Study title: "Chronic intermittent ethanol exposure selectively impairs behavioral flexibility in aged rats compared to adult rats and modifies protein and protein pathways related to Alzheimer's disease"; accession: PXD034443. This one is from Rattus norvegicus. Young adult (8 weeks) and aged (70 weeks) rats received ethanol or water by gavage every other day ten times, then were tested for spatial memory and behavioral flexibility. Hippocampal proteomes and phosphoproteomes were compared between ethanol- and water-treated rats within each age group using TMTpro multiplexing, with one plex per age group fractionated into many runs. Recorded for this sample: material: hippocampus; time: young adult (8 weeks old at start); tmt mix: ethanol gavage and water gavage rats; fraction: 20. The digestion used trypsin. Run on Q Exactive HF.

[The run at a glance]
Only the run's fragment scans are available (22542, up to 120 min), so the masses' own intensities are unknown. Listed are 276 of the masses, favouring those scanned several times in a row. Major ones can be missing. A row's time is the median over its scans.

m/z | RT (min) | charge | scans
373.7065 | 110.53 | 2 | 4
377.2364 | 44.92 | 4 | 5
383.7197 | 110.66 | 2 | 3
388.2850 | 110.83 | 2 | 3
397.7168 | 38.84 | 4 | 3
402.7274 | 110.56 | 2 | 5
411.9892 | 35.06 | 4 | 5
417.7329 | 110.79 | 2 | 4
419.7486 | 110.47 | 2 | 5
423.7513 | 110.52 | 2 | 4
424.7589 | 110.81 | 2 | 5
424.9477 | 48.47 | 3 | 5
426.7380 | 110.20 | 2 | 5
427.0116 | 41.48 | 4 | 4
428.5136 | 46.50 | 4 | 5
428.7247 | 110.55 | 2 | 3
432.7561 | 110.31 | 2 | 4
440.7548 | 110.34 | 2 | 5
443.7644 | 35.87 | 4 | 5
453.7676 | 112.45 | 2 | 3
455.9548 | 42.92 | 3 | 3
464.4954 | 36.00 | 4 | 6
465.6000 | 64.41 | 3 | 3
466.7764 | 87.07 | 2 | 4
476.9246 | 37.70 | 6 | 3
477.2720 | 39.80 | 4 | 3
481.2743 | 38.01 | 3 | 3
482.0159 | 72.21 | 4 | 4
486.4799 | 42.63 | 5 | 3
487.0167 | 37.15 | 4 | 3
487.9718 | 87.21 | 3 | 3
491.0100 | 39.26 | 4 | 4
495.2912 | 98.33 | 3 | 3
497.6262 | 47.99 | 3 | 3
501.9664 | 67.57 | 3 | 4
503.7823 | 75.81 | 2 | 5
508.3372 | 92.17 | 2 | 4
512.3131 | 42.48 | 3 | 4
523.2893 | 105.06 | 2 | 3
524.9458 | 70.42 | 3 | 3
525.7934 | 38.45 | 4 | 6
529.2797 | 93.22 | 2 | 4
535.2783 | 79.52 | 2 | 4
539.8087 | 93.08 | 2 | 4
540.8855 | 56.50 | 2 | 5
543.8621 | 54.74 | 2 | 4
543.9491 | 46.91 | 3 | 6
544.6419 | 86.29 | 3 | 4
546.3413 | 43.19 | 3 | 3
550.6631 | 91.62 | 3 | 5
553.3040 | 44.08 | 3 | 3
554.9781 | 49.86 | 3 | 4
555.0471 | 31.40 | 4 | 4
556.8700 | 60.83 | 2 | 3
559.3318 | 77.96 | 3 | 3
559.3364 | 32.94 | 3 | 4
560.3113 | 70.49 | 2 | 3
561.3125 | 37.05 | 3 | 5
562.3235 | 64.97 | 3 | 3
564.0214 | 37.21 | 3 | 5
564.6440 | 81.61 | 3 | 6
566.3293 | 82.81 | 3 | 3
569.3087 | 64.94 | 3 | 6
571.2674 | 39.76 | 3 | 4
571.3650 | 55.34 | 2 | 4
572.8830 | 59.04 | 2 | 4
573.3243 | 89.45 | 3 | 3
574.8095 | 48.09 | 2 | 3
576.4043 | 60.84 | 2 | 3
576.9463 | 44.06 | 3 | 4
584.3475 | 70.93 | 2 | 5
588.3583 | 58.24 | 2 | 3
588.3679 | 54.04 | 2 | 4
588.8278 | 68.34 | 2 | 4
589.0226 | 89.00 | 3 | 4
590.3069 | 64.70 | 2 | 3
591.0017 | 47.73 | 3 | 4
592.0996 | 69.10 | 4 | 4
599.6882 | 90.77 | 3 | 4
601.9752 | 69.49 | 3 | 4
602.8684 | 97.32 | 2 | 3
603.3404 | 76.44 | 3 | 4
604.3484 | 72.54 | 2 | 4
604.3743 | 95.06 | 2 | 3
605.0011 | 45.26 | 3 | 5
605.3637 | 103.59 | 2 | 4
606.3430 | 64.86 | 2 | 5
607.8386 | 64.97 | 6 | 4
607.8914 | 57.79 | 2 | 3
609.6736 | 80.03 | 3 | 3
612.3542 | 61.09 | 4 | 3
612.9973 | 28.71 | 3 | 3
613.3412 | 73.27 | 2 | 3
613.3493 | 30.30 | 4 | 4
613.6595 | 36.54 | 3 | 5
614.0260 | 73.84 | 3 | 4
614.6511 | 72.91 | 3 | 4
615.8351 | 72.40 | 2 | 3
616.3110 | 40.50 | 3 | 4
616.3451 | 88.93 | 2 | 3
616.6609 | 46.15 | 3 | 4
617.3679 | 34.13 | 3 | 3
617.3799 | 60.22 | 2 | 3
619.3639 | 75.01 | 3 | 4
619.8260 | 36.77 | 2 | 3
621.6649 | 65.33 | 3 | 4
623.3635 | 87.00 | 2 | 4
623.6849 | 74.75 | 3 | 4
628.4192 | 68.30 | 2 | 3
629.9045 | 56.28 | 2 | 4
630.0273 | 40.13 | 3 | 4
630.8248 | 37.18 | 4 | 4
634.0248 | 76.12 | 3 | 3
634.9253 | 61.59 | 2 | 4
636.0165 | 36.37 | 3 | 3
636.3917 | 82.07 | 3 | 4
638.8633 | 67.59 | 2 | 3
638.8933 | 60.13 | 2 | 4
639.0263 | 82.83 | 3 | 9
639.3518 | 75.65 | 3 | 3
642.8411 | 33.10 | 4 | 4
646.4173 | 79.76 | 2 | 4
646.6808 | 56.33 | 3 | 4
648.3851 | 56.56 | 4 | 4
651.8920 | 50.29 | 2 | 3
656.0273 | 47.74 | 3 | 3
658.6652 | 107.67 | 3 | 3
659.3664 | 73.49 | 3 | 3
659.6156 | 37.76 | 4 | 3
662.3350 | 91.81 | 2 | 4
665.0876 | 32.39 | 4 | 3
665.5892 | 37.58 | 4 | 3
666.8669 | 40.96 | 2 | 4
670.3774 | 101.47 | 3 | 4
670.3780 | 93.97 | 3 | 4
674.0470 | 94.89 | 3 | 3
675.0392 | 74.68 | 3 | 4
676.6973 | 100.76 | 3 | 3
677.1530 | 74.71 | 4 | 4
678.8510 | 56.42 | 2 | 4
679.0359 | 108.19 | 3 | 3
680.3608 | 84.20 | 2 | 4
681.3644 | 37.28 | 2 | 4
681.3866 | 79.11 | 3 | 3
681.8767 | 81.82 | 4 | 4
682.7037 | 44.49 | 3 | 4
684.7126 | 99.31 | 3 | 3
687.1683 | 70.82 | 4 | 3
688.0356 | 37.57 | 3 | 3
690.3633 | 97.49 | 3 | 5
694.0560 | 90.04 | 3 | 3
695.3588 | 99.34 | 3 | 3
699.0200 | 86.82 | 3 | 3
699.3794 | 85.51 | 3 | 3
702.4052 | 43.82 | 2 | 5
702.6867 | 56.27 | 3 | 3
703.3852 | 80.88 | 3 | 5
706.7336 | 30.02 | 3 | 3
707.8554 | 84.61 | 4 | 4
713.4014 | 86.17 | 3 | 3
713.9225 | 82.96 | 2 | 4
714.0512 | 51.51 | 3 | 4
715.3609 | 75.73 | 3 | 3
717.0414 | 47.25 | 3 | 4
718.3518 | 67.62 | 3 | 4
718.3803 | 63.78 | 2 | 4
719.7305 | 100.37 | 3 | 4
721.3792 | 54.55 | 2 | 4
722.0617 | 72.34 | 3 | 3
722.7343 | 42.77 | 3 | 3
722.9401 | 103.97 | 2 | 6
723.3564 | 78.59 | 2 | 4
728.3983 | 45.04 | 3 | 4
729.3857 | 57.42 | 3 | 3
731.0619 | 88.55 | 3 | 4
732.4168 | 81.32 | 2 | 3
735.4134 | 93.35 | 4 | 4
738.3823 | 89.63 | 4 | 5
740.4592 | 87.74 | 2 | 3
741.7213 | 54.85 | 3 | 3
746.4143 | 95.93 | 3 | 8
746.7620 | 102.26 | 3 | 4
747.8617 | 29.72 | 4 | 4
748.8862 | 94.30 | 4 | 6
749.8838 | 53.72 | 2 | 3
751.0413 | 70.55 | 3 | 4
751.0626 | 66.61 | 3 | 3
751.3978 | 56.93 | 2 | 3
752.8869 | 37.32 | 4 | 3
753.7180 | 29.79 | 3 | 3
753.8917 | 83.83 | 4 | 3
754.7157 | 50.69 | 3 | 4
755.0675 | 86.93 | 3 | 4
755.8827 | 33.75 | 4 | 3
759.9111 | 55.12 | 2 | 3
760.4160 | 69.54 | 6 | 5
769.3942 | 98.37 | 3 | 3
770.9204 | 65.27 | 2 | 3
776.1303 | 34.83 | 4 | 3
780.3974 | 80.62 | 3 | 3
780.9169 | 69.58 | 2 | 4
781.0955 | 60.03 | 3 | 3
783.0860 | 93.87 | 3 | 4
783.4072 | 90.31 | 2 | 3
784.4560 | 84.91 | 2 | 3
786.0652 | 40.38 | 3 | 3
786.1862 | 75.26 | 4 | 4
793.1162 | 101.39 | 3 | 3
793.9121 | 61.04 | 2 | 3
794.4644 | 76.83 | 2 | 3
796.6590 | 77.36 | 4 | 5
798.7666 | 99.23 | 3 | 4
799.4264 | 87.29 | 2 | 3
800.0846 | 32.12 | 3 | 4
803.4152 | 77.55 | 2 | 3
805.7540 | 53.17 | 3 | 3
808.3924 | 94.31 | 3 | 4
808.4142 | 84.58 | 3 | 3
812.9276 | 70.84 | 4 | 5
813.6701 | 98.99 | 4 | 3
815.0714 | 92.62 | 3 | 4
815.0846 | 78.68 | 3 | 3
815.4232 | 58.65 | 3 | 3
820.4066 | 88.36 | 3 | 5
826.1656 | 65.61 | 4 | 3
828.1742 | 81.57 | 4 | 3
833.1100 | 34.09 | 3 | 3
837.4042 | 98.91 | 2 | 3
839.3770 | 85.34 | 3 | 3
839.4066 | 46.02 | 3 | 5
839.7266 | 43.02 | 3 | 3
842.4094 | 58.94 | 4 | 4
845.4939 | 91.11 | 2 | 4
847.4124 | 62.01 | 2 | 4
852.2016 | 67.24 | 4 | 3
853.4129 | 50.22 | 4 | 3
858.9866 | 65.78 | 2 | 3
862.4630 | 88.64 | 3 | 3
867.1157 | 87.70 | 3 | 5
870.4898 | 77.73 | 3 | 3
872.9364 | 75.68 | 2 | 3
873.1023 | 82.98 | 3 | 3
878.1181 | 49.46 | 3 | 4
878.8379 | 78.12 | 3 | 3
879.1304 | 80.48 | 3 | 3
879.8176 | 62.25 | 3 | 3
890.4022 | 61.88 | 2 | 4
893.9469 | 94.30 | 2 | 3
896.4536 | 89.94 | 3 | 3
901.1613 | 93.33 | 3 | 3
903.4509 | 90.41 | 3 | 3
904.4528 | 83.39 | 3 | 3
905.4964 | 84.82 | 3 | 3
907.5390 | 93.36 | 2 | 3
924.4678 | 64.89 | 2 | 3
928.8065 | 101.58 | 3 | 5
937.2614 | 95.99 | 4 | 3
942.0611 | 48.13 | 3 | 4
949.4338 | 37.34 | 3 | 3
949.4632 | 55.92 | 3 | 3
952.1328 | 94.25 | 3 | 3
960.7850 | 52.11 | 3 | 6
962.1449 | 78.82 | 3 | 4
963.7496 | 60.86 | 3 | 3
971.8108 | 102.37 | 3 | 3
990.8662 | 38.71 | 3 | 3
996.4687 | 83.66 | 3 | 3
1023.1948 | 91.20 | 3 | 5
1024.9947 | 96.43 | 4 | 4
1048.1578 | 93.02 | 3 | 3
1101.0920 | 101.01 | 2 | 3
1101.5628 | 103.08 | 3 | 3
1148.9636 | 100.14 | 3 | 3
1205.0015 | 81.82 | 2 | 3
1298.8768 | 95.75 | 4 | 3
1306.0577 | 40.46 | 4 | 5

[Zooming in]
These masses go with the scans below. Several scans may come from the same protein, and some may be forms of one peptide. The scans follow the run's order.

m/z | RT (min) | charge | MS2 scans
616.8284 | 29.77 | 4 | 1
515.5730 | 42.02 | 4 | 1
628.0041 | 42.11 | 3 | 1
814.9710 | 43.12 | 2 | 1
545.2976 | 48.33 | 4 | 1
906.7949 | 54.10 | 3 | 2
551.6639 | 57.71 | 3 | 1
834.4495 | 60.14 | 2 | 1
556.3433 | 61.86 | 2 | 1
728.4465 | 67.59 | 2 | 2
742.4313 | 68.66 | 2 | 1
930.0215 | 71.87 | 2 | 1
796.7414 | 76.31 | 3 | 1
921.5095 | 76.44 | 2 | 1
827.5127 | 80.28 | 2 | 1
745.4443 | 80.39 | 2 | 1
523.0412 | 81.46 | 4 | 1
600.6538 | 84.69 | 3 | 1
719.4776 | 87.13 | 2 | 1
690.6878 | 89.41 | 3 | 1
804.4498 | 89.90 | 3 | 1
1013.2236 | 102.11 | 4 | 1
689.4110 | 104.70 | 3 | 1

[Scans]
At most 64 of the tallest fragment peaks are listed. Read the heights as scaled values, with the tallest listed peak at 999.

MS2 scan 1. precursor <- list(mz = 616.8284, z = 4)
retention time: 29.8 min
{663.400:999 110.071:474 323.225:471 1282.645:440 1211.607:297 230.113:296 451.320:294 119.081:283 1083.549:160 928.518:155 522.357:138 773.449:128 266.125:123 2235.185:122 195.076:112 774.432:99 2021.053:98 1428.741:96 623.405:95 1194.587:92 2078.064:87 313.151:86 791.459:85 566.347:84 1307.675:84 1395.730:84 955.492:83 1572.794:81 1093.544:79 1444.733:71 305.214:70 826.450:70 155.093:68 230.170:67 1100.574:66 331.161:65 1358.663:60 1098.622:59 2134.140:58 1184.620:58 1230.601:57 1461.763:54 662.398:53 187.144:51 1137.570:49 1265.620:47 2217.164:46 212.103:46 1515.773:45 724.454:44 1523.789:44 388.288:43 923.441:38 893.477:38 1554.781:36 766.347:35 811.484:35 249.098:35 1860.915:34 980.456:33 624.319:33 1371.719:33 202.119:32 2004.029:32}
Peaks accounted for: 451.32: y(1); 566.35: y(2); 663.40: y(3); 791.46: y(4); 928.52: y(5); 1098.62: y(7); 1371.72: y(10); 1428.74: y(11); 1515.77: y(12); 773.45: y(4)-H2O; 774.43: y(4)-NH3; 110.07: imm H; 305.21: intact tag
Proposed peptide: (tmtpro)-TQTISNSGSAN(deam)GIHQPDK(tmtpro) - 90%
Source protein: CAP-Gly domain-containing linker protein 2 (Clip2, O55156)

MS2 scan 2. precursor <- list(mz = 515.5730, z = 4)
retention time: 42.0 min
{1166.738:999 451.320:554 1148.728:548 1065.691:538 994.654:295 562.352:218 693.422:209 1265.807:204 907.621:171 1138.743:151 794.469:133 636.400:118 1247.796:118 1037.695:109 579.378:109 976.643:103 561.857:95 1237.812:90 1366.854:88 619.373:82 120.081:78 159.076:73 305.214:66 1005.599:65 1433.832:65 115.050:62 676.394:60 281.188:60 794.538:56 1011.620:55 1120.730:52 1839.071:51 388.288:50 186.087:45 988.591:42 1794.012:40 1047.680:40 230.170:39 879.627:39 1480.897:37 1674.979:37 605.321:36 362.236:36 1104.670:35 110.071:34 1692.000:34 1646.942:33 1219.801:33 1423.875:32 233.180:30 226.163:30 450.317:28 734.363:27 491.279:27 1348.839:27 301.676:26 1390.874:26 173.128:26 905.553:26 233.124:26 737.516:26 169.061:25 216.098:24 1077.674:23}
Peaks accounted for: 451.32: y(1); 226.16: y(1) 2+; 579.38: y(2); 636.40: y(3); 693.42: y(4); 794.47: y(5); 737.52: b(1); 794.54: b(2); 907.62: b(3); 994.65: b(4); 1065.69: b(5); 1166.74: b(6); 1265.81: b(7); 1366.85: b(8); 1423.88: b(9); 1480.90: b(10); 562.35: y(2)-NH3; 619.37: y(3)-NH3; 676.39: y(4)-NH3; 976.64: b(4)-H2O; 1047.68: b(5)-H2O; 1148.73: b(6)-H2O; 1247.80: b(7)-H2O; 1348.84: b(8)-H2O; 879.63: a(3); 1037.70: a(5); 1138.74: a(6); 1237.81: a(7); 115.05: internal GG; 159.08: internal SA; 186.09: internal GQ; 216.10: internal TGG; 305.21: intact tag
Proposed peptide: (tmtpro)-K(tmtpro)GLSATVTGGQK(tmtpro) - 99%
Source protein: Myelin proteolipid protein (Plp1, P60203)

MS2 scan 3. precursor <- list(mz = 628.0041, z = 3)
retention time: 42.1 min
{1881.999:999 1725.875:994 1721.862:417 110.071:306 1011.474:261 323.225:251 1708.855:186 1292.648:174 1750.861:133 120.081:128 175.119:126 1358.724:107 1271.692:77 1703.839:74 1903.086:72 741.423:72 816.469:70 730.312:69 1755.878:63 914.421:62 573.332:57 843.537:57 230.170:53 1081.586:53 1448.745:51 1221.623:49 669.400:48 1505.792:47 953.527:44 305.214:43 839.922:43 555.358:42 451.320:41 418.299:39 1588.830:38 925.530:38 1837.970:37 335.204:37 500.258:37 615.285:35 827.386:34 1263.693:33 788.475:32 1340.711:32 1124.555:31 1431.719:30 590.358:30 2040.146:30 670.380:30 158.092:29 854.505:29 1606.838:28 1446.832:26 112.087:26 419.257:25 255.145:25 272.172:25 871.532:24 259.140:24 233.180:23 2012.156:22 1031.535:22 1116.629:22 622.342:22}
Peaks accounted for: 175.12: y(1); 827.39: y(7); 914.42: y(8); 1011.47: y(9); 1124.56: y(10); 1292.65: y(12); 1448.75: y(13); 590.36: b(2); 871.53: b(5); 1271.69: b(9); 1358.72: b(10); 1505.79: b(11); 1606.84: b(12); 158.09: y(1)-NH3; 259.14: y(2)-NH3; 1431.72: y(13)-NH3; 573.33: b(2)-NH3; 669.40: b(3)-H2O; 670.38: b(3)-NH3; 335.20: b(3)-H2O 2+; 741.42: b(4)-NH3; 854.51: b(5)-NH3; 1340.71: b(10)-H2O; 1588.83: b(12)-H2O; 843.54: a(5); 1882.00: parent; 112.09: imm R-NH3; 120.08: imm F; 305.21: intact tag
Proposed peptide: (tmtpro)-ERPALPSSESFTTR - 99%
Source protein: Nuclear receptor coactivator 2 (Ncoa2, Q9WUI9)

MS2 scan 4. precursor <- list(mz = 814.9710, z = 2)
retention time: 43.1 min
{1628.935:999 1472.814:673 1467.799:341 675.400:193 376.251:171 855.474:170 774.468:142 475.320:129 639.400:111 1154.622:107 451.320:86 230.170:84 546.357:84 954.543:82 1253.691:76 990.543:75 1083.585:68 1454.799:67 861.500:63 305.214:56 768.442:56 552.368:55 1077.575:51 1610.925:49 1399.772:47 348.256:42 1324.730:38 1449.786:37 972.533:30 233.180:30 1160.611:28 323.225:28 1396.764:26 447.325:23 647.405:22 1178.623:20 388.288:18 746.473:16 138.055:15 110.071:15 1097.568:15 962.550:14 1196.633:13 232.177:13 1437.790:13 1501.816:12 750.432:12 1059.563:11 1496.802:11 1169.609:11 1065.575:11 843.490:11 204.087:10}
Peaks accounted for: 451.32: y(1); 552.37: y(2); 639.40: y(3); 768.44: y(4); 855.47: y(5); 954.54: y(6); 1083.59: y(7); 1154.62: y(8); 1253.69: y(9); 376.25: b(1); 475.32: b(2); 546.36: b(3); 675.40: b(4); 774.47: b(5); 861.50: b(6); 990.54: b(7); 1077.58: b(8); 1178.62: b(9); 750.43: y(4)-H2O; 1065.58: y(7)-H2O; 843.49: b(6)-H2O; 972.53: b(7)-H2O; 1059.56: b(8)-H2O; 1160.61: b(9)-H2O; 348.26: a(1); 447.33: a(2); 647.41: a(4); 746.47: a(5); 962.55: a(7); 1628.94: parent; 305.21: intact tag
Proposed peptide: (tmtpro)-AVAEVSESTK(tmtpro) - 99%
Source protein: Rab GTPase-binding effector protein 2 (Rabep2, Q62835)

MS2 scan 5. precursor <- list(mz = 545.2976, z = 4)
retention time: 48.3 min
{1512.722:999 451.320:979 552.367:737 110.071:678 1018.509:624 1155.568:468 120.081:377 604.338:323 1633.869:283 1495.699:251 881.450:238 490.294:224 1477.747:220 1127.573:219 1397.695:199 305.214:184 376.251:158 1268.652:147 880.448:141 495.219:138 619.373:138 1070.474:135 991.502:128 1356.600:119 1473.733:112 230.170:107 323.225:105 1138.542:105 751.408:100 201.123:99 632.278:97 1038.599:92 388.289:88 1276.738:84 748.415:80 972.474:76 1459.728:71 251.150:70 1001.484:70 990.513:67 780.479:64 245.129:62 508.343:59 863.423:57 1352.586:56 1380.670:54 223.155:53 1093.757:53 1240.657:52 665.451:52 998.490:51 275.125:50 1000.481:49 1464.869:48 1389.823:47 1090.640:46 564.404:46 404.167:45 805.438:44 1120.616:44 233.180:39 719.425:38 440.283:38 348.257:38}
Peaks accounted for: 451.32: y(1); 552.37: y(2); 665.45: y(3); 780.48: y(4); 376.25: b(1); 490.29: b(2); 604.34: b(3); 751.41: b(4); 880.45: b(5); 863.42: b(12) 2+; 1000.48: b(6)-NH3; 348.26: a(1); 404.17: internal EHH; 495.22: internal HIED; 110.07: imm H; 120.08: imm F; 305.21: intact tag; 881.45: b(5) M+1; 1001.48: b(6)-NH3 M+1
Proposed peptide: (tmtpro)-ANNFEHHIEDLTK(tmtpro) with an M+2 precursor - 99%
Source protein: GRIP and coiled-coil domain-containing protein 2 (Gcc2, D3ZZL9)

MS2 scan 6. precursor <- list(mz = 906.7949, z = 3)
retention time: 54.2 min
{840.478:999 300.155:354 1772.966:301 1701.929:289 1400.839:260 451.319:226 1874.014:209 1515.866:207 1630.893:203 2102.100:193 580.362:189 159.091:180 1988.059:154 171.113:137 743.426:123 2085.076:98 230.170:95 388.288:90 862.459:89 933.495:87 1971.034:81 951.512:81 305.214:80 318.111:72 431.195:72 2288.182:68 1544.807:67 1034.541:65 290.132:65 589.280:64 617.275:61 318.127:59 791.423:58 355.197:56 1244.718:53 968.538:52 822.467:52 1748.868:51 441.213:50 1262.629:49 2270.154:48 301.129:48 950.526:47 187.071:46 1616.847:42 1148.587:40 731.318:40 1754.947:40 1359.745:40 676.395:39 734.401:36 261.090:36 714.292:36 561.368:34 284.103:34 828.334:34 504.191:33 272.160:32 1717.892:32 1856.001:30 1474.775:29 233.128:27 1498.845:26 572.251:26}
Peaks accounted for: 451.32: y(1); 580.36: y(2); 743.43: y(3); 840.48: y(4); 968.54: y(5); 1400.84: y(6); 1515.87: y(7); 1630.89: y(8); 1701.93: y(9); 1772.97: y(10); 1874.01: y(11); 1988.06: y(12); 2102.10: y(13); 2288.18: y(14); 171.11: b(2); 300.16: b(3); 431.20: b(4); 617.28: b(5); 731.32: b(6); 822.47: y(4)-H2O; 950.53: y(5)-H2O; 951.51: y(5)-NH3; 1498.85: y(7)-NH3; 1754.95: y(10)-H2O; 1856.00: y(11)-H2O; 1971.03: y(12)-NH3; 2085.08: y(13)-NH3; 2270.15: y(14)-H2O; 714.29: b(6)-NH3; 828.33: b(7)-NH3; 272.16: a(3); 589.28: a(5); 187.07: internal GE; 261.09: internal EM; 290.13: internal MW-CO; 301.13: internal WN; 318.11: internal GEM; 318.13: internal MW; 504.19: internal GEMW; 561.37: internal K(tmtpro)Q; 676.40: internal DK(tmtpro)Q; 734.40: internal ADDK(tmtpro); 791.42: internal DDK(tmtpro)Q; 159.09: imm W; 305.21: intact tag
Proposed peptide: LGEMWNNTAADDK(tmtpro)QPYEK(tmtpro) - 99%
Source protein: High mobility group protein B1 (Hmgb1, P63159)

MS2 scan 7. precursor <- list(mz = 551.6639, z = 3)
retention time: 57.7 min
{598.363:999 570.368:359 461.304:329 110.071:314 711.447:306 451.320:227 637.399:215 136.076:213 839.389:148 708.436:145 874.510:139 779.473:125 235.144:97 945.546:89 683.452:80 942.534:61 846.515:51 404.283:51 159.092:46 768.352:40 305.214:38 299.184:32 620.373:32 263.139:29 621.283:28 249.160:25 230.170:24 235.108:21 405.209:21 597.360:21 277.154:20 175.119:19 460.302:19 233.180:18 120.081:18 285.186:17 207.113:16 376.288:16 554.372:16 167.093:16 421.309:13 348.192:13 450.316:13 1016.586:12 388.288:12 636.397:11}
Peaks accounted for: 451.32: y(1); 637.40: y(2); 708.44: y(3); 779.47: y(4); 942.53: y(5); 404.28: b(1); 461.30: b(2); 598.36: b(3); 711.45: b(4); 874.51: b(5); 945.55: b(6); 1016.59: b(7); 620.37: y(2)-NH3; 376.29: a(1); 570.37: a(3); 683.45: a(4); 846.52: a(5); 207.11: internal YA-CO; 235.11: internal YA; 249.16: internal LY-CO; 277.15: internal LY; 348.19: internal LYA; 110.07: imm H; 136.08: imm Y; 159.09: imm W; 305.21: intact tag
Proposed peptide: (tmtpro)-VGHLYAAWK(tmtpro) - 99%
Source protein: Hyaluronan and proteoglycan link protein 2 (Hapln2, Q9ESM2)

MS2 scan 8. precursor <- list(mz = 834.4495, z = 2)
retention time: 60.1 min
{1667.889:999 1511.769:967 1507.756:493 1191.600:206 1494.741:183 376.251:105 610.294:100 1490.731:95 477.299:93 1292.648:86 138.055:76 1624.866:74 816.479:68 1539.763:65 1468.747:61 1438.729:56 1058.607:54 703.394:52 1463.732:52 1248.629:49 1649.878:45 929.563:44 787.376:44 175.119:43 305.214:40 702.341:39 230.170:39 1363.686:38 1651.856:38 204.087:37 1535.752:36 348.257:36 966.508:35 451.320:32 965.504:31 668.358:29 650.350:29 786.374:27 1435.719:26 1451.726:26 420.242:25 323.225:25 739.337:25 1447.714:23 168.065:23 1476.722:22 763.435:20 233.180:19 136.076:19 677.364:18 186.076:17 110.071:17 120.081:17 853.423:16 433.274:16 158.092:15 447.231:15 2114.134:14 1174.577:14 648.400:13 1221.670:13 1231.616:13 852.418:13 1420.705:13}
Peaks accounted for: 175.12: y(1); 447.23: y(4); 610.29: y(5); 739.34: y(6); 852.42: y(7); 965.50: y(8); 1191.60: y(10); 1292.65: y(11); 376.25: b(1); 477.30: b(2); 703.39: b(4); 816.48: b(5); 929.56: b(6); 1058.61: b(7); 1221.67: b(8); 158.09: y(1)-NH3; 1174.58: y(10)-NH3; 348.26: a(1); 1667.89: parent; 136.08: imm Y; 305.21: intact tag; 966.51: y(8) M+1
Proposed peptide: (tmtpro)-ATPELLEYGQSR - 99%
Source protein: Chloride channel protein 2 (Clcn2, P35525)

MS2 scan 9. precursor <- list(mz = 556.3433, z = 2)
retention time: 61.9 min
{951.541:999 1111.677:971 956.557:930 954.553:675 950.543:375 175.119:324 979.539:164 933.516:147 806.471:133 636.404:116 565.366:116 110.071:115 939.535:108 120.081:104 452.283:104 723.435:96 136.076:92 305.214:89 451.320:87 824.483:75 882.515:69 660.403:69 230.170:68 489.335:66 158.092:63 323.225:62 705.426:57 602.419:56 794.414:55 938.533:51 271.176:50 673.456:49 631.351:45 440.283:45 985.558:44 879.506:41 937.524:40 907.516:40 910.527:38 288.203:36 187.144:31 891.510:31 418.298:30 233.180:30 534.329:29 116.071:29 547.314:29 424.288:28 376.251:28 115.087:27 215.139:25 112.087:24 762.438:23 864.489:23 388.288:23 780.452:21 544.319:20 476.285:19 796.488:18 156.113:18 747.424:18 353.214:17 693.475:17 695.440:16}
Peaks accounted for: 175.12: y(1); 288.20: y(2); 476.29: y(4); 547.31: y(5); 660.40: y(6); 452.28: b(1); 565.37: b(2); 636.40: b(3); 723.44: b(4); 824.48: b(5); 158.09: y(1)-NH3; 271.18: y(2)-NH3; 705.43: b(4)-H2O; 806.47: b(5)-H2O; 424.29: a(1); 695.44: a(4); 796.49: a(5); 1111.68: parent; 112.09: imm R-NH3; 120.08: imm F; 305.21: intact tag
Proposed peptide: (tmtpro)-FLASTLR - 99%
Source protein: NACHT and WD repeat domain containing 2 (Nwd2, A0A0G2JZT1)

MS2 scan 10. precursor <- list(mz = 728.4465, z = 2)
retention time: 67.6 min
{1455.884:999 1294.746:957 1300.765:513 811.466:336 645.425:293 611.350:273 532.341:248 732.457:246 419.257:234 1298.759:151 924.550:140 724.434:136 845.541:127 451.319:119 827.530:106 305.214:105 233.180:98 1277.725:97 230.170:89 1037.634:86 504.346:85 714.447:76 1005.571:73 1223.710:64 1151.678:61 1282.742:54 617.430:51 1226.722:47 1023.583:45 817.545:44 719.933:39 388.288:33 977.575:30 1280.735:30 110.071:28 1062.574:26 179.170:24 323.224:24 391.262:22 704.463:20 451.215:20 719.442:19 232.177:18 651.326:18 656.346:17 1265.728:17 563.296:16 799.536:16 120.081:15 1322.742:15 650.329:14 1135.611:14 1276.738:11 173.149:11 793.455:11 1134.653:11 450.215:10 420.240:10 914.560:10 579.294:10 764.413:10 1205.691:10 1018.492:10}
Peaks accounted for: 451.32: y(1); 611.35: y(2); 724.43: y(3); 811.47: y(4); 924.55: y(5); 1037.63: y(6); 419.26: b(1); 532.34: b(2); 645.43: b(3); 732.46: b(4); 845.54: b(5); 1005.57: b(6); 793.46: y(4)-H2O; 714.45: b(4)-H2O; 827.53: b(5)-H2O; 391.26: a(1); 504.35: a(2); 617.43: a(3); 704.46: a(4); 817.55: a(5); 977.58: a(6); 719.44: parent-H2O 2+; 719.93: parent-NH3 2+; 1455.88: parent; 305.21: intact tag
Proposed peptide: (tmtpro)-NLLSIC(cam)K(tmtpro) - 98%
Source protein: Myelin proteolipid protein (Plp1, P60203)

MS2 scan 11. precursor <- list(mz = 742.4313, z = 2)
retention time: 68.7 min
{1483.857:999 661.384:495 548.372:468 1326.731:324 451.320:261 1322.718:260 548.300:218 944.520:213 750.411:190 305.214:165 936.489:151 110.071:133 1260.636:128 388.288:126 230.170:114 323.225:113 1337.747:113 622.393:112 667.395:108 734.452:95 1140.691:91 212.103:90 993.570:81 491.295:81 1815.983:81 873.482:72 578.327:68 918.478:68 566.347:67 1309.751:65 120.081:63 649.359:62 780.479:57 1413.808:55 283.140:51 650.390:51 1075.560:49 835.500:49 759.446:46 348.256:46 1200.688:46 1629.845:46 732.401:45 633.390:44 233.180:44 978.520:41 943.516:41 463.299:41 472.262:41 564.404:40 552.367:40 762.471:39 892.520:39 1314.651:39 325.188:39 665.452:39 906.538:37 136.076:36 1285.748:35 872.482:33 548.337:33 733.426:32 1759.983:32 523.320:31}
Peaks accounted for: 451.32: y(1); 548.37: y(2); 734.45: y(3); 835.50: y(4); 906.54: y(5); 993.57: y(6); 491.30: b(1); 578.33: b(2); 649.36: b(3); 750.41: b(4); 936.49: b(5); 732.40: b(4)-H2O; 918.48: b(5)-H2O; 463.30: a(1); 733.43: parent-H2O 2+; 1483.86: parent; 305.21: intact tag
Proposed peptide: (tmtpro)-WSATWPK(tmtpro) - 99%
Source protein: RNA helicase (Ddx17, A6HSS3)

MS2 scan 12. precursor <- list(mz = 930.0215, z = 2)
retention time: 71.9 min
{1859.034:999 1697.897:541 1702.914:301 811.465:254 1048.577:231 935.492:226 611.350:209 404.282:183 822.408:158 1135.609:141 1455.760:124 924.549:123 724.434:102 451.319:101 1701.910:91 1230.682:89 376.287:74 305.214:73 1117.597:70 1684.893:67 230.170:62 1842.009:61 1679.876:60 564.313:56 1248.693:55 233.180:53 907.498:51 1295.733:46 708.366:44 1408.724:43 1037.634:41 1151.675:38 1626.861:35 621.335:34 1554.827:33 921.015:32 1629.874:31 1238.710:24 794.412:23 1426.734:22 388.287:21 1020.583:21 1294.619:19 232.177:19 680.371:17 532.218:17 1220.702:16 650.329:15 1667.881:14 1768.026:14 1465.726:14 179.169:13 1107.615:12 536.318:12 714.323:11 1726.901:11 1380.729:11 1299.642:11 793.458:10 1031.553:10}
Against scan 10, this peptide measures about 403.15 Da heavier. Shared peaks include that scan's y(1), y(2), y(3), y(4), y(5) and y(6). Moved by the same mass: scan 10's b(1) to 822.41 (b(5) here), b(2) to 935.49 (b(6) here), b(3) to 1048.58 (b(7) here), b(4) to 1135.61 (b(8) here), b(5) to 1248.69 (b(9) here).
Peaks accounted for: 451.32: y(1); 611.35: y(2); 724.43: y(3); 811.47: y(4); 924.55: y(5); 1037.63: y(6); 1151.68: y(7); 1238.71: y(8); 1295.73: y(9); 1455.76: y(10); 404.28: b(1); 564.31: b(2); 621.34: b(3); 708.37: b(4); 822.41: b(5); 935.49: b(6); 1048.58: b(7); 1135.61: b(8); 1248.69: b(9); 1408.72: b(10); 793.46: y(4)-H2O; 1220.70: y(8)-H2O; 1031.55: b(7)-NH3; 1117.60: b(8)-H2O; 1230.68: b(9)-H2O; 376.29: a(1); 536.32: a(2); 680.37: a(4); 794.41: a(5); 907.50: a(6); 1020.58: a(7); 1107.62: a(8); 1380.73: a(10); 921.02: parent-H2O 2+; 1859.03: parent; 305.21: intact tag
Proposed peptide: (tmtpro)-VC(cam)GSNLLSIC(cam)K(tmtpro) - 99%
Source protein: Myelin proteolipid protein (Plp1, P60203)

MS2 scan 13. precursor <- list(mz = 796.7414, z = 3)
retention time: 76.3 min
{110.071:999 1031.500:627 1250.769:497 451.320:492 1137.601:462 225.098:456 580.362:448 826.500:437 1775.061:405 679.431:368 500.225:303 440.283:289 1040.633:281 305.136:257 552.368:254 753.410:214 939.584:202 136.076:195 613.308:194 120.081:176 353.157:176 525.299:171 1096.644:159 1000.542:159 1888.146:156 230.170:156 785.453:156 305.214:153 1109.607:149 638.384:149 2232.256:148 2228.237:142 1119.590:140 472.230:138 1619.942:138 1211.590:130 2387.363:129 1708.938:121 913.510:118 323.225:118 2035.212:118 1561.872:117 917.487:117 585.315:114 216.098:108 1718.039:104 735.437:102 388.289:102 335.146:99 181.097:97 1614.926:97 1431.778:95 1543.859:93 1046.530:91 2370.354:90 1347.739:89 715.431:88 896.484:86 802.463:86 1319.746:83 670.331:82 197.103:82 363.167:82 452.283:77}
Peaks accounted for: 451.32: y(1); 552.37: y(2); 715.43: y(3); 802.46: y(4); 917.49: y(5); 1046.53: y(6); 452.28: b(1); 638.38: b(3); 753.41: b(4); 1031.50: b(6); 1211.59: b(8)-H2O; 120.08: imm F; 136.08: imm Y; 305.21: intact tag
Proposed peptide: (tmtpro)-FVSDYDPTIEDSYTK(tmtpro) - 99%
Source protein: Ras-related protein R-Ras (Rras, D3Z8L7)

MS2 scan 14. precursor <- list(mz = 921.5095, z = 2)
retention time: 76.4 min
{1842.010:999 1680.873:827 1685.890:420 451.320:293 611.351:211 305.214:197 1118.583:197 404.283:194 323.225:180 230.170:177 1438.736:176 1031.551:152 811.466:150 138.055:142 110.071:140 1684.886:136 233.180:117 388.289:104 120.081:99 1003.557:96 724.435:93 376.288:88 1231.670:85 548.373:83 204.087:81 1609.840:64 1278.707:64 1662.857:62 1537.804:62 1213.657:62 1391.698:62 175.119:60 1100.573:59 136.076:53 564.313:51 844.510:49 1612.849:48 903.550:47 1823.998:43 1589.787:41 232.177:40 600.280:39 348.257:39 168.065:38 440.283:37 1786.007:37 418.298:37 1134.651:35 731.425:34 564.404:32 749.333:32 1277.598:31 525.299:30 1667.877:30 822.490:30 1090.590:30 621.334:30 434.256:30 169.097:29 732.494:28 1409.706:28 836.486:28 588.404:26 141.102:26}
Relative to scan 12, the neutral mass is about 17.02 Da lighter. The peaks in common include that scan's b(1), b(2), b(3), y(1), y(2), y(3) and y(4). Moved by the same mass: that scan's b(7) to 1031.55, b(8) to 1118.58, b(9) to 1231.67, b(10) to 1391.70, y(7) to 1134.65.
Peaks accounted for: 451.32: y(1); 611.35: y(2); 724.44: y(3); 811.47: y(4); 1134.65: y(7); 1278.71: y(9); 1438.74: y(10); 404.28: b(1); 564.31: b(2); 621.33: b(3); 1031.55: b(7); 1118.58: b(8); 1231.67: b(9); 1391.70: b(10); 1100.57: b(8)-H2O; 1213.66: b(9)-H2O; 376.29: a(1); 1003.56: a(7); 1090.59: a(8); 1842.01: parent; 305.21: intact tag
Proposed peptide: (tmtpro)-VC(cam)GSN(-nh3)LLSIC(cam)K(tmtpro) - 70%
Source protein: Myelin proteolipid protein (Plp1, P60203), if the peptide is right

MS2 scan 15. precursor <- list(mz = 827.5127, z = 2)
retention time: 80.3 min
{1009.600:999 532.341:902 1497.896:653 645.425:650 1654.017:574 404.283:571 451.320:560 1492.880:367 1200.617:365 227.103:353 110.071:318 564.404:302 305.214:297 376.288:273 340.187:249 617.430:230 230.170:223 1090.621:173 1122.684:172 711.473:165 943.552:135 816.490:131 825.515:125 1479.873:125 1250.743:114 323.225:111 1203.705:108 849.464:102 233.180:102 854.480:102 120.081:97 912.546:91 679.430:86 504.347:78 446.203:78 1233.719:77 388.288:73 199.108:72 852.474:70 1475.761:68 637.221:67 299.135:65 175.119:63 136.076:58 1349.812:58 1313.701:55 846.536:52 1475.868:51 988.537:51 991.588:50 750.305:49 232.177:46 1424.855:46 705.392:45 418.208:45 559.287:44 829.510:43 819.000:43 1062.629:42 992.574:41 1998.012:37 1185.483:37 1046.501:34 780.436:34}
Peaks accounted for: 451.32: y(1); 564.40: y(2); 711.47: y(3); 825.52: y(4); 912.55: y(5); 1009.60: y(6); 1122.68: y(7); 1250.74: y(8); 404.28: b(1); 532.34: b(2); 645.43: b(3); 829.51: b(5); 943.55: b(6); 1090.62: b(7); 1203.71: b(8); 991.59: y(6)-H2O; 992.57: y(6)-NH3; 1233.72: y(8)-NH3; 376.29: a(1); 504.35: a(2); 617.43: a(3); 1062.63: a(7); 819.00: parent-NH3 2+; 1654.02: parent; 299.14: internal PSN; 446.20: internal PSNF; 559.29: internal PSNFL; 120.08: imm F; 305.21: intact tag
Proposed peptide: (tmtpro)-VQLPSNFLK(tmtpro) - 99%
Source protein: NACHT and WD repeat domain containing 2 (Nwd2, A0A0G2JZT1)

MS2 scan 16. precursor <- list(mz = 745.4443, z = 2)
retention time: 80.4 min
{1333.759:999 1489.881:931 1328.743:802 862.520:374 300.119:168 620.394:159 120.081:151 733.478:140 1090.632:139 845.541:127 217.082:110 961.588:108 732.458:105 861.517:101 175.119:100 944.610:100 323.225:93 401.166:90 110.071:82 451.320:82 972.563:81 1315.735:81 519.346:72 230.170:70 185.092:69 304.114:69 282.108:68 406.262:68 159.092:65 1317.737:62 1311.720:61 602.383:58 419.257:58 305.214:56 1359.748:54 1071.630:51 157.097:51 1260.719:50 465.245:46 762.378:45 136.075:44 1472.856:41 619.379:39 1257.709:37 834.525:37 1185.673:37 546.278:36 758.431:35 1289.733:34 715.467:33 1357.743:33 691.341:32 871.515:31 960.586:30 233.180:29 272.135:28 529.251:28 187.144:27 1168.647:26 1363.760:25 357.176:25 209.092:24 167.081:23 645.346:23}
Peaks accounted for: 175.12: y(1); 546.28: y(4); 645.35: y(5); 758.43: y(6); 871.52: y(7); 972.56: y(8); 1071.63: y(9); 419.26: b(1); 619.38: b(3); 732.46: b(4); 845.54: b(5); 944.61: b(6); 272.14: y(2)-NH3; 529.25: y(4)-NH3; 1489.88: parent; 159.09: imm W; 305.21: intact tag
Proposed peptide: (tmtpro)-NVTLLVWANR - 90%
Source protein: NACHT and WD repeat domain containing 2 (Nwd2, A0A0G2JZT1)

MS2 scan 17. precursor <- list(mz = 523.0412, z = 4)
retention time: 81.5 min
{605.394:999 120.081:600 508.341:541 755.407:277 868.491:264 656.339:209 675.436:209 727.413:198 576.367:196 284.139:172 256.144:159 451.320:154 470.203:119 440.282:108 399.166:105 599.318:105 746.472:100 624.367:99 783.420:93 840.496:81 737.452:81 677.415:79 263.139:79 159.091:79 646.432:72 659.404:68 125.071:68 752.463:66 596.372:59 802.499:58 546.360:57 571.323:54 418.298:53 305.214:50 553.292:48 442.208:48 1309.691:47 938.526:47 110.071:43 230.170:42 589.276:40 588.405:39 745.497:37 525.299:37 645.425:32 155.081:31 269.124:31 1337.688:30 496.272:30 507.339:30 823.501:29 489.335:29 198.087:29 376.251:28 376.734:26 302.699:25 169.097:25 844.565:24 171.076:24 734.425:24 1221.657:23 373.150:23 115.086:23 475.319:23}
Peaks accounted for: 451.32: y(1); 508.34: y(2); 605.39: y(3); 752.46: y(4); 376.73: y(4) 2+; 823.50: y(5); 938.53: y(6); 1221.66: y(8); 599.32: b(2); 656.34: b(3); 755.41: b(4); 868.49: b(5); 1337.69: b(9); 571.32: a(2); 727.41: a(4); 840.50: a(5); 1309.69: a(9); 155.08: internal PG; 256.14: internal PW-CO; 284.14: internal PW; 373.15: internal WN(deam)A; 399.17: internal PWN(deam); 470.20: internal PWN(deam)A; 120.08: imm F; 159.09: imm W; 305.21: intact tag
Proposed peptide: (tmtpro)-MYGVLPWN(deam)AFPGK(tmtpro) - 98%
Source protein: Myelin proteolipid protein (Plp1, P60203)

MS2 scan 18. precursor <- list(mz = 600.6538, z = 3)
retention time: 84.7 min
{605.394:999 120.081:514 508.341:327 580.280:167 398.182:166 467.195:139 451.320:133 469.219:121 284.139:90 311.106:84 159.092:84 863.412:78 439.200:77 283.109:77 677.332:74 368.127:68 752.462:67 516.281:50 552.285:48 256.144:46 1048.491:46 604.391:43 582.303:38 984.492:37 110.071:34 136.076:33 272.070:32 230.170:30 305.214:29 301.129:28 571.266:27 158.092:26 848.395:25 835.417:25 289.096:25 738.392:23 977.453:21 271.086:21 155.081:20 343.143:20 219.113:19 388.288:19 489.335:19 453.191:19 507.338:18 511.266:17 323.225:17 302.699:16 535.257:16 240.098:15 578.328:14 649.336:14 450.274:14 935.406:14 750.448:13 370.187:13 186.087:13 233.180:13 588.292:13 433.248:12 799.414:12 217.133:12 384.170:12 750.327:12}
Relative to scan 17, the neutral mass is about 289.20 Da lighter. The peaks in common include scan 17's y(1), y(2), y(3) and y(4). Moved by the same mass: that scan's b(9) to 1048.49.
Peaks accounted for: 451.32: y(1); 508.34: y(2); 605.39: y(3); 752.46: y(4); 311.11: b(2); 368.13: b(3); 467.20: b(4); 580.28: b(5); 677.33: b(6); 863.41: b(7); 977.45: b(8); 1048.49: b(9); 516.28: b(5)-CH4SO; 799.41: b(7)-CH4SO; 984.49: b(9)-CH4SO; 283.11: a(2); 439.20: a(4); 552.29: a(5); 649.34: a(6); 835.42: a(7); 155.08: internal PG; 158.09: internal NA-CO; 186.09: internal NA; 219.11: internal AF; 256.14: internal PW-CO; 284.14: internal PW; 301.13: internal WN; 398.18: internal PWN; 433.25: internal YGVL; 469.22: internal PWNA; 511.27: internal LPWN; 120.08: imm F; 136.08: imm Y; 159.09: imm W; 305.21: intact tag
Proposed peptide: M(ox)YGVLPWNAFPGK(tmtpro) - 99%
Source protein: Myelin proteolipid protein (Plp1, P60203)

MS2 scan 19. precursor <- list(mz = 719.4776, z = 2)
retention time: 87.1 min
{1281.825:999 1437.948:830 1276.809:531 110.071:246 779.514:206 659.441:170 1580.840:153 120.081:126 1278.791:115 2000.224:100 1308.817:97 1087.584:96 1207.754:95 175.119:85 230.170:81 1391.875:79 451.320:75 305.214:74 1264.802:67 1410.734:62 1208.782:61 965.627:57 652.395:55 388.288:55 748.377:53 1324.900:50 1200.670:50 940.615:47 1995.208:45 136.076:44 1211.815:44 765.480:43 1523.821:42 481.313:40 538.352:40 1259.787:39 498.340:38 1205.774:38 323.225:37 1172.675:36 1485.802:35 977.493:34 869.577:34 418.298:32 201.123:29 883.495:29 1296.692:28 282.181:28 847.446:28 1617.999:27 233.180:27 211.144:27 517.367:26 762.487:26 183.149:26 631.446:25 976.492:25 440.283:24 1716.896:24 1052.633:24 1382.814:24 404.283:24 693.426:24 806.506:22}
Peaks accounted for: 175.12: y(1); 498.34: y(4); 779.51: y(7); 1211.82: y(8); 1324.90: y(9); 659.44: b(3); 869.58: b(5); 940.62: b(6); 481.31: y(4)-NH3; 762.49: y(7)-NH3; 631.45: a(3); 1437.95: parent; 305.21: intact tag
Proposed peptide: (ac)-ALK(tmtpro)PLAPLLR - 90%
Source protein: Acetylserotonin O-methyltransferase-like (Asmtl, A0A8I6AKB0)

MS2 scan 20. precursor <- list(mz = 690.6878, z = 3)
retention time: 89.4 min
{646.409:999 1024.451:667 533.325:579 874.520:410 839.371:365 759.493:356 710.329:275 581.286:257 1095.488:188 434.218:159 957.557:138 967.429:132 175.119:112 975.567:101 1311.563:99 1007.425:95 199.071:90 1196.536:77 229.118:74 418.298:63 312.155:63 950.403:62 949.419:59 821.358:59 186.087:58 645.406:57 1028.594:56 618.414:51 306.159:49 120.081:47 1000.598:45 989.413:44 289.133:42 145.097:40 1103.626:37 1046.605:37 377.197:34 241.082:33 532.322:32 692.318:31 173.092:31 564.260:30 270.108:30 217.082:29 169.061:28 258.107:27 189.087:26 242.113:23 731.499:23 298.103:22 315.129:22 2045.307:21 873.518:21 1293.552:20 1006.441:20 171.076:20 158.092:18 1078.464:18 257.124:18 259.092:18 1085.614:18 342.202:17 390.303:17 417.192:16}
Peaks accounted for: 175.12: y(1); 306.16: y(2); 377.20: y(3); 434.22: y(4); 581.29: y(5); 710.33: y(6); 839.37: y(7); 967.43: y(8); 1024.45: y(9); 1095.49: y(10); 1196.54: y(11); 1311.56: y(12); 418.30: b(1); 533.33: b(2); 646.41: b(3); 759.49: b(4); 874.52: b(5); 975.57: b(6); 1046.61: b(7); 1103.63: b(8); 158.09: y(1)-NH3; 289.13: y(2)-NH3; 417.19: y(4)-NH3; 564.26: y(5)-NH3; 692.32: y(6)-H2O; 821.36: y(7)-H2O; 949.42: y(8)-H2O; 950.40: y(8)-NH3; 1006.44: y(9)-H2O; 1007.43: y(9)-NH3; 1078.46: y(10)-NH3; 1293.55: y(12)-H2O; 957.56: b(6)-H2O; 1028.59: b(7)-H2O; 1085.61: b(8)-H2O; 390.30: a(1); 618.41: a(3); 731.50: a(4); 145.10: internal TA-CO; 173.09: internal TA; 186.09: internal GQ; 189.09: internal DT-CO; 199.07: internal DT-H2O; 217.08: internal DT; 229.12: internal DI; 241.08: internal EE-H2O; 257.12: internal AGQ; 258.11: internal QE; 259.09: internal EE; 315.13: internal GQE; 342.20: internal DIL; 120.08: imm F
Proposed peptide: (tmtpro)-LDILDTAGQEEFGAMR - 99%
Source protein: Ras-related protein R-Ras (Rras, D3Z8L7)

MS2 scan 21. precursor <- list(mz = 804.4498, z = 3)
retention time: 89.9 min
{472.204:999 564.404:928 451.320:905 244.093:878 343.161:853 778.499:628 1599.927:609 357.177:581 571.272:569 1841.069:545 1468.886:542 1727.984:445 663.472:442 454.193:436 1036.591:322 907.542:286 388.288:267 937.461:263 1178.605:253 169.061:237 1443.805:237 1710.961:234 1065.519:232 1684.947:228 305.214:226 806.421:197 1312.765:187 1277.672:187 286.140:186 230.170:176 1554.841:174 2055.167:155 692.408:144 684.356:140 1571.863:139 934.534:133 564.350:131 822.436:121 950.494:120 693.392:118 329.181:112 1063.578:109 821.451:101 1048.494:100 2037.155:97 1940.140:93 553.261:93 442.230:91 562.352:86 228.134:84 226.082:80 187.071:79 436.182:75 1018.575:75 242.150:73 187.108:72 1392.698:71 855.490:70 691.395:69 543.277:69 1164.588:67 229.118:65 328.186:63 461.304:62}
Peaks accounted for: 451.32: y(1); 564.40: y(2); 663.47: y(3); 778.50: y(4); 907.54: y(5); 1036.59: y(6); 1468.89: y(7); 1599.93: y(8); 1727.98: y(9); 1841.07: y(10); 1940.14: y(11); 2055.17: y(12); 187.07: b(2); 244.09: b(3); 357.18: b(4); 472.20: b(5); 571.27: b(6); 684.36: b(7); 1018.58: y(6)-H2O; 1710.96: y(9)-NH3; 855.49: y(9)-H2O 2+; 2037.16: y(12)-H2O; 169.06: b(2)-H2O; 226.08: b(3)-H2O; 454.19: b(5)-H2O; 553.26: b(6)-H2O; 329.18: a(4); 543.28: a(6); 228.13: internal GGL; 229.12: internal LD; 242.15: internal LQ; 286.14: internal GLD; 328.19: internal LDV; 343.16: internal GGLD; 562.35: internal K(tmtpro)E; 564.35: internal MK(tmtpro); 691.40: internal K(tmtpro)EE; 692.41: internal QMK(tmtpro); 693.39: internal MK(tmtpro)E; 806.42: internal K(tmtpro)EED; 821.45: internal QMK(tmtpro)E; 822.44: internal MK(tmtpro)EE; 305.21: intact tag
Proposed peptide: (ac)-SGGLDVLQMK(tmtpro)EEDVLK(tmtpro) - 99%
Source protein: Small ribosomal subunit protein uS2 (Rpsa, P38983)

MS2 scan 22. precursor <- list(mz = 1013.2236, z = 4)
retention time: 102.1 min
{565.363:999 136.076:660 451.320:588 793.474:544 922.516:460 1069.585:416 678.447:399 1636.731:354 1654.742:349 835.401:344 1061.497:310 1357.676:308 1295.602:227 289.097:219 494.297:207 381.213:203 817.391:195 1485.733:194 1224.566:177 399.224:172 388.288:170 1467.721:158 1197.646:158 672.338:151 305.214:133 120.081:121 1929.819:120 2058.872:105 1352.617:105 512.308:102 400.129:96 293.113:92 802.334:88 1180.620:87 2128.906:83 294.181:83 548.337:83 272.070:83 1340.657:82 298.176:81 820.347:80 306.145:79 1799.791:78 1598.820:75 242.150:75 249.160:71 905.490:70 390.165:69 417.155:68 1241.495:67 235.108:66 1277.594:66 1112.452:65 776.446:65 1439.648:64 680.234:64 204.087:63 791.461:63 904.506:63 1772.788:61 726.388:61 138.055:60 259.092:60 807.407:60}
Peaks accounted for: 451.32: y(1); 565.36: y(2); 678.45: y(3); 793.47: y(4); 922.52: y(5); 1069.59: y(6); 1197.65: y(7); 1357.68: y(8); 1485.73: y(9); 1598.82: y(10); 298.18: b(3); 399.22: b(4); 512.31: b(5); 672.34: b(6); 835.40: b(7); 1061.50: b(9); 1224.57: b(10); 1295.60: b(11); 1352.62: b(12); 1439.65: b(13); 1654.74: b(15); 548.34: y(2)-NH3; 776.45: y(4)-NH3; 904.51: y(5)-H2O; 905.49: y(5)-NH3; 1180.62: y(7)-NH3; 1340.66: y(8)-NH3; 1467.72: y(9)-H2O; 381.21: b(4)-H2O; 494.30: b(5)-H2O; 817.39: b(7)-H2O; 1277.59: b(11)-H2O; 1636.73: b(15)-H2O; 1799.79: b(16)-H2O; 1929.82: b(17)-NH3; 2058.87: b(18)-NH3; 2128.91: b(19)-H2O; 807.41: a(7); 235.11: internal YA; 242.15: internal IQ; 259.09: internal EE; 289.10: internal QC(cam); 293.11: internal EY; 306.15: internal AAY; 390.17: internal YPE; 417.16: internal QC(cam)Q; 120.08: imm F; 136.08: imm Y; 305.21: intact tag
Proposed peptide: SPLTIC(cam)YPEYAGSNTYEEAAAYIQC(cam)QFEDLNK(tmtpro) - 99%
Source protein: Guanine nucleotide-binding protein G(i) subunit alpha-1 (Gnai1, P10824)

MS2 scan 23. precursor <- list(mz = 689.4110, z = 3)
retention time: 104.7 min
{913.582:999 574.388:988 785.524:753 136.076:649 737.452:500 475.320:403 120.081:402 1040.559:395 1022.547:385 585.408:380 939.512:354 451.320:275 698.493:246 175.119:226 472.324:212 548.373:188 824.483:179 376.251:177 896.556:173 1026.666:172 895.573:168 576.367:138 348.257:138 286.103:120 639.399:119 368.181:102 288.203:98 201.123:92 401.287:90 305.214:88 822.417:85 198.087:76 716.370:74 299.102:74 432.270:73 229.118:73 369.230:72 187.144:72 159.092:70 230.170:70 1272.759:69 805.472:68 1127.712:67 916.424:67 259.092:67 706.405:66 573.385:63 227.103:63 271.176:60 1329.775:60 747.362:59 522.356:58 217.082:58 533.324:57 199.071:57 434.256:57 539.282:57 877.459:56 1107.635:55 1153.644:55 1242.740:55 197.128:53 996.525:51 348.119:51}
Peaks accounted for: 175.12: y(1); 288.20: y(2); 401.29: y(3); 472.32: y(4); 585.41: y(5); 698.49: y(6); 785.52: y(7); 913.58: y(8); 1026.67: y(9); 1127.71: y(10); 1242.74: y(11); 1329.78: y(12); 376.25: b(1); 475.32: b(2); 574.39: b(3); 737.45: b(4); 824.48: b(5); 939.51: b(6); 1040.56: b(7); 1153.64: b(8); 271.18: y(2)-NH3; 895.57: y(8)-H2O; 896.56: y(8)-NH3; 1022.55: b(7)-H2O; 348.26: a(1); 199.07: internal N(deam)T-H2O; 201.12: internal SI; 217.08: internal N(deam)T; 136.08: imm Y; 305.21: intact tag
Proposed peptide: (tmtpro)-AVVYSN(deam)TIQSIIAIIR - 99%
Source protein: Guanine nucleotide-binding protein G(i) subunit alpha-1 (Gnai1, P10824)

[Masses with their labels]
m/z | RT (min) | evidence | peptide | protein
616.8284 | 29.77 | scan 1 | (tmtpro)-TQTISNSGSAN(deam)GIHQPDK(tmtpro) | Clip2
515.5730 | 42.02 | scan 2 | (tmtpro)-K(tmtpro)GLSATVTGGQK(tmtpro) | Plp1
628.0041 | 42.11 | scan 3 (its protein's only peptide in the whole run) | (tmtpro)-ERPALPSSESFTTR | Ncoa2 (rests on one peptide)
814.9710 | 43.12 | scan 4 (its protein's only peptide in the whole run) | (tmtpro)-AVAEVSESTK(tmtpro) | Rabep2 (rests on one peptide)
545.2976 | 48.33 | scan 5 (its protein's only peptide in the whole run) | (tmtpro)-ANNFEHHIEDLTK(tmtpro) with an M+2 precursor | Gcc2 (rests on one peptide)
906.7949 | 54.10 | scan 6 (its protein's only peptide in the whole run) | LGEMWNNTAADDK(tmtpro)QPYEK(tmtpro) | Hmgb1 (rests on one peptide)
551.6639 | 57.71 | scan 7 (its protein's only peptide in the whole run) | (tmtpro)-VGHLYAAWK(tmtpro) | Hapln2 (rests on one peptide)
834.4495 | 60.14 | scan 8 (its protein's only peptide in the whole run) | (tmtpro)-ATPELLEYGQSR | Clcn2 (rests on one peptide)
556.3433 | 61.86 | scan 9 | (tmtpro)-FLASTLR | Nwd2
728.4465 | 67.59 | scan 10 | (tmtpro)-NLLSIC(cam)K(tmtpro) | Plp1
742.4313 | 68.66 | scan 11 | (tmtpro)-WSATWPK(tmtpro) | Ddx17
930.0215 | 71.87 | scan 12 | (tmtpro)-VC(cam)GSNLLSIC(cam)K(tmtpro) | Plp1
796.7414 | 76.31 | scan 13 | (tmtpro)-FVSDYDPTIEDSYTK(tmtpro) | Rras
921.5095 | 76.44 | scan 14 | (tmtpro)-VC(cam)GSN(-nh3)LLSIC(cam)K(tmtpro) (uncertain) | Plp1, if the peptide is right
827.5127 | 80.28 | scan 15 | (tmtpro)-VQLPSNFLK(tmtpro) | Nwd2
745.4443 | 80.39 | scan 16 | (tmtpro)-NVTLLVWANR | Nwd2
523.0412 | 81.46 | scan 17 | (tmtpro)-MYGVLPWN(deam)AFPGK(tmtpro) | Plp1
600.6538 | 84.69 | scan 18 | M(ox)YGVLPWNAFPGK(tmtpro) | Plp1
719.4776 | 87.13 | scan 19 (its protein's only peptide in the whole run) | (ac)-ALK(tmtpro)PLAPLLR | Asmtl (rests on one peptide)
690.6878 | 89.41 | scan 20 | (tmtpro)-LDILDTAGQEEFGAMR | Rras
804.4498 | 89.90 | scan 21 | (ac)-SGGLDVLQMK(tmtpro)EEDVLK(tmtpro) | Rpsa
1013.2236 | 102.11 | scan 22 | SPLTIC(cam)YPEYAGSNTYEEAAAYIQC(cam)QFEDLNK(tmtpro) | Gnai1
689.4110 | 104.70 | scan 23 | (tmtpro)-AVVYSN(deam)TIQSIIAIIR | Gnai1

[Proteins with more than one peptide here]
- Scans 2, 10, 12, 17 and 18: 4 peptides of Myelin proteolipid protein (Plp1, P60203). These scans cover residues 111-122 and 206-229 of its 277 residues. Scan 14 may belong here too.
- Scans 9, 15 and 16: 3 peptides of NACHT and WD repeat domain containing 2 (Nwd2, A0A0G2JZT1). These scans cover residues 738-747, 903-909 and 1529-1537 of its 1754 residues.
- Scans 13 and 20: 2 peptides of Ras-related protein R-Ras (Rras, D3Z8L7). These scans cover residues 54-68 and 79-94 of its 218 residues.
- Scans 22 and 23: 2 peptides of Guanine nucleotide-binding protein G(i) subunit alpha-1 (Gnai1, P10824). These scans cover residues 71-86 and 281-312 of its 354 residues.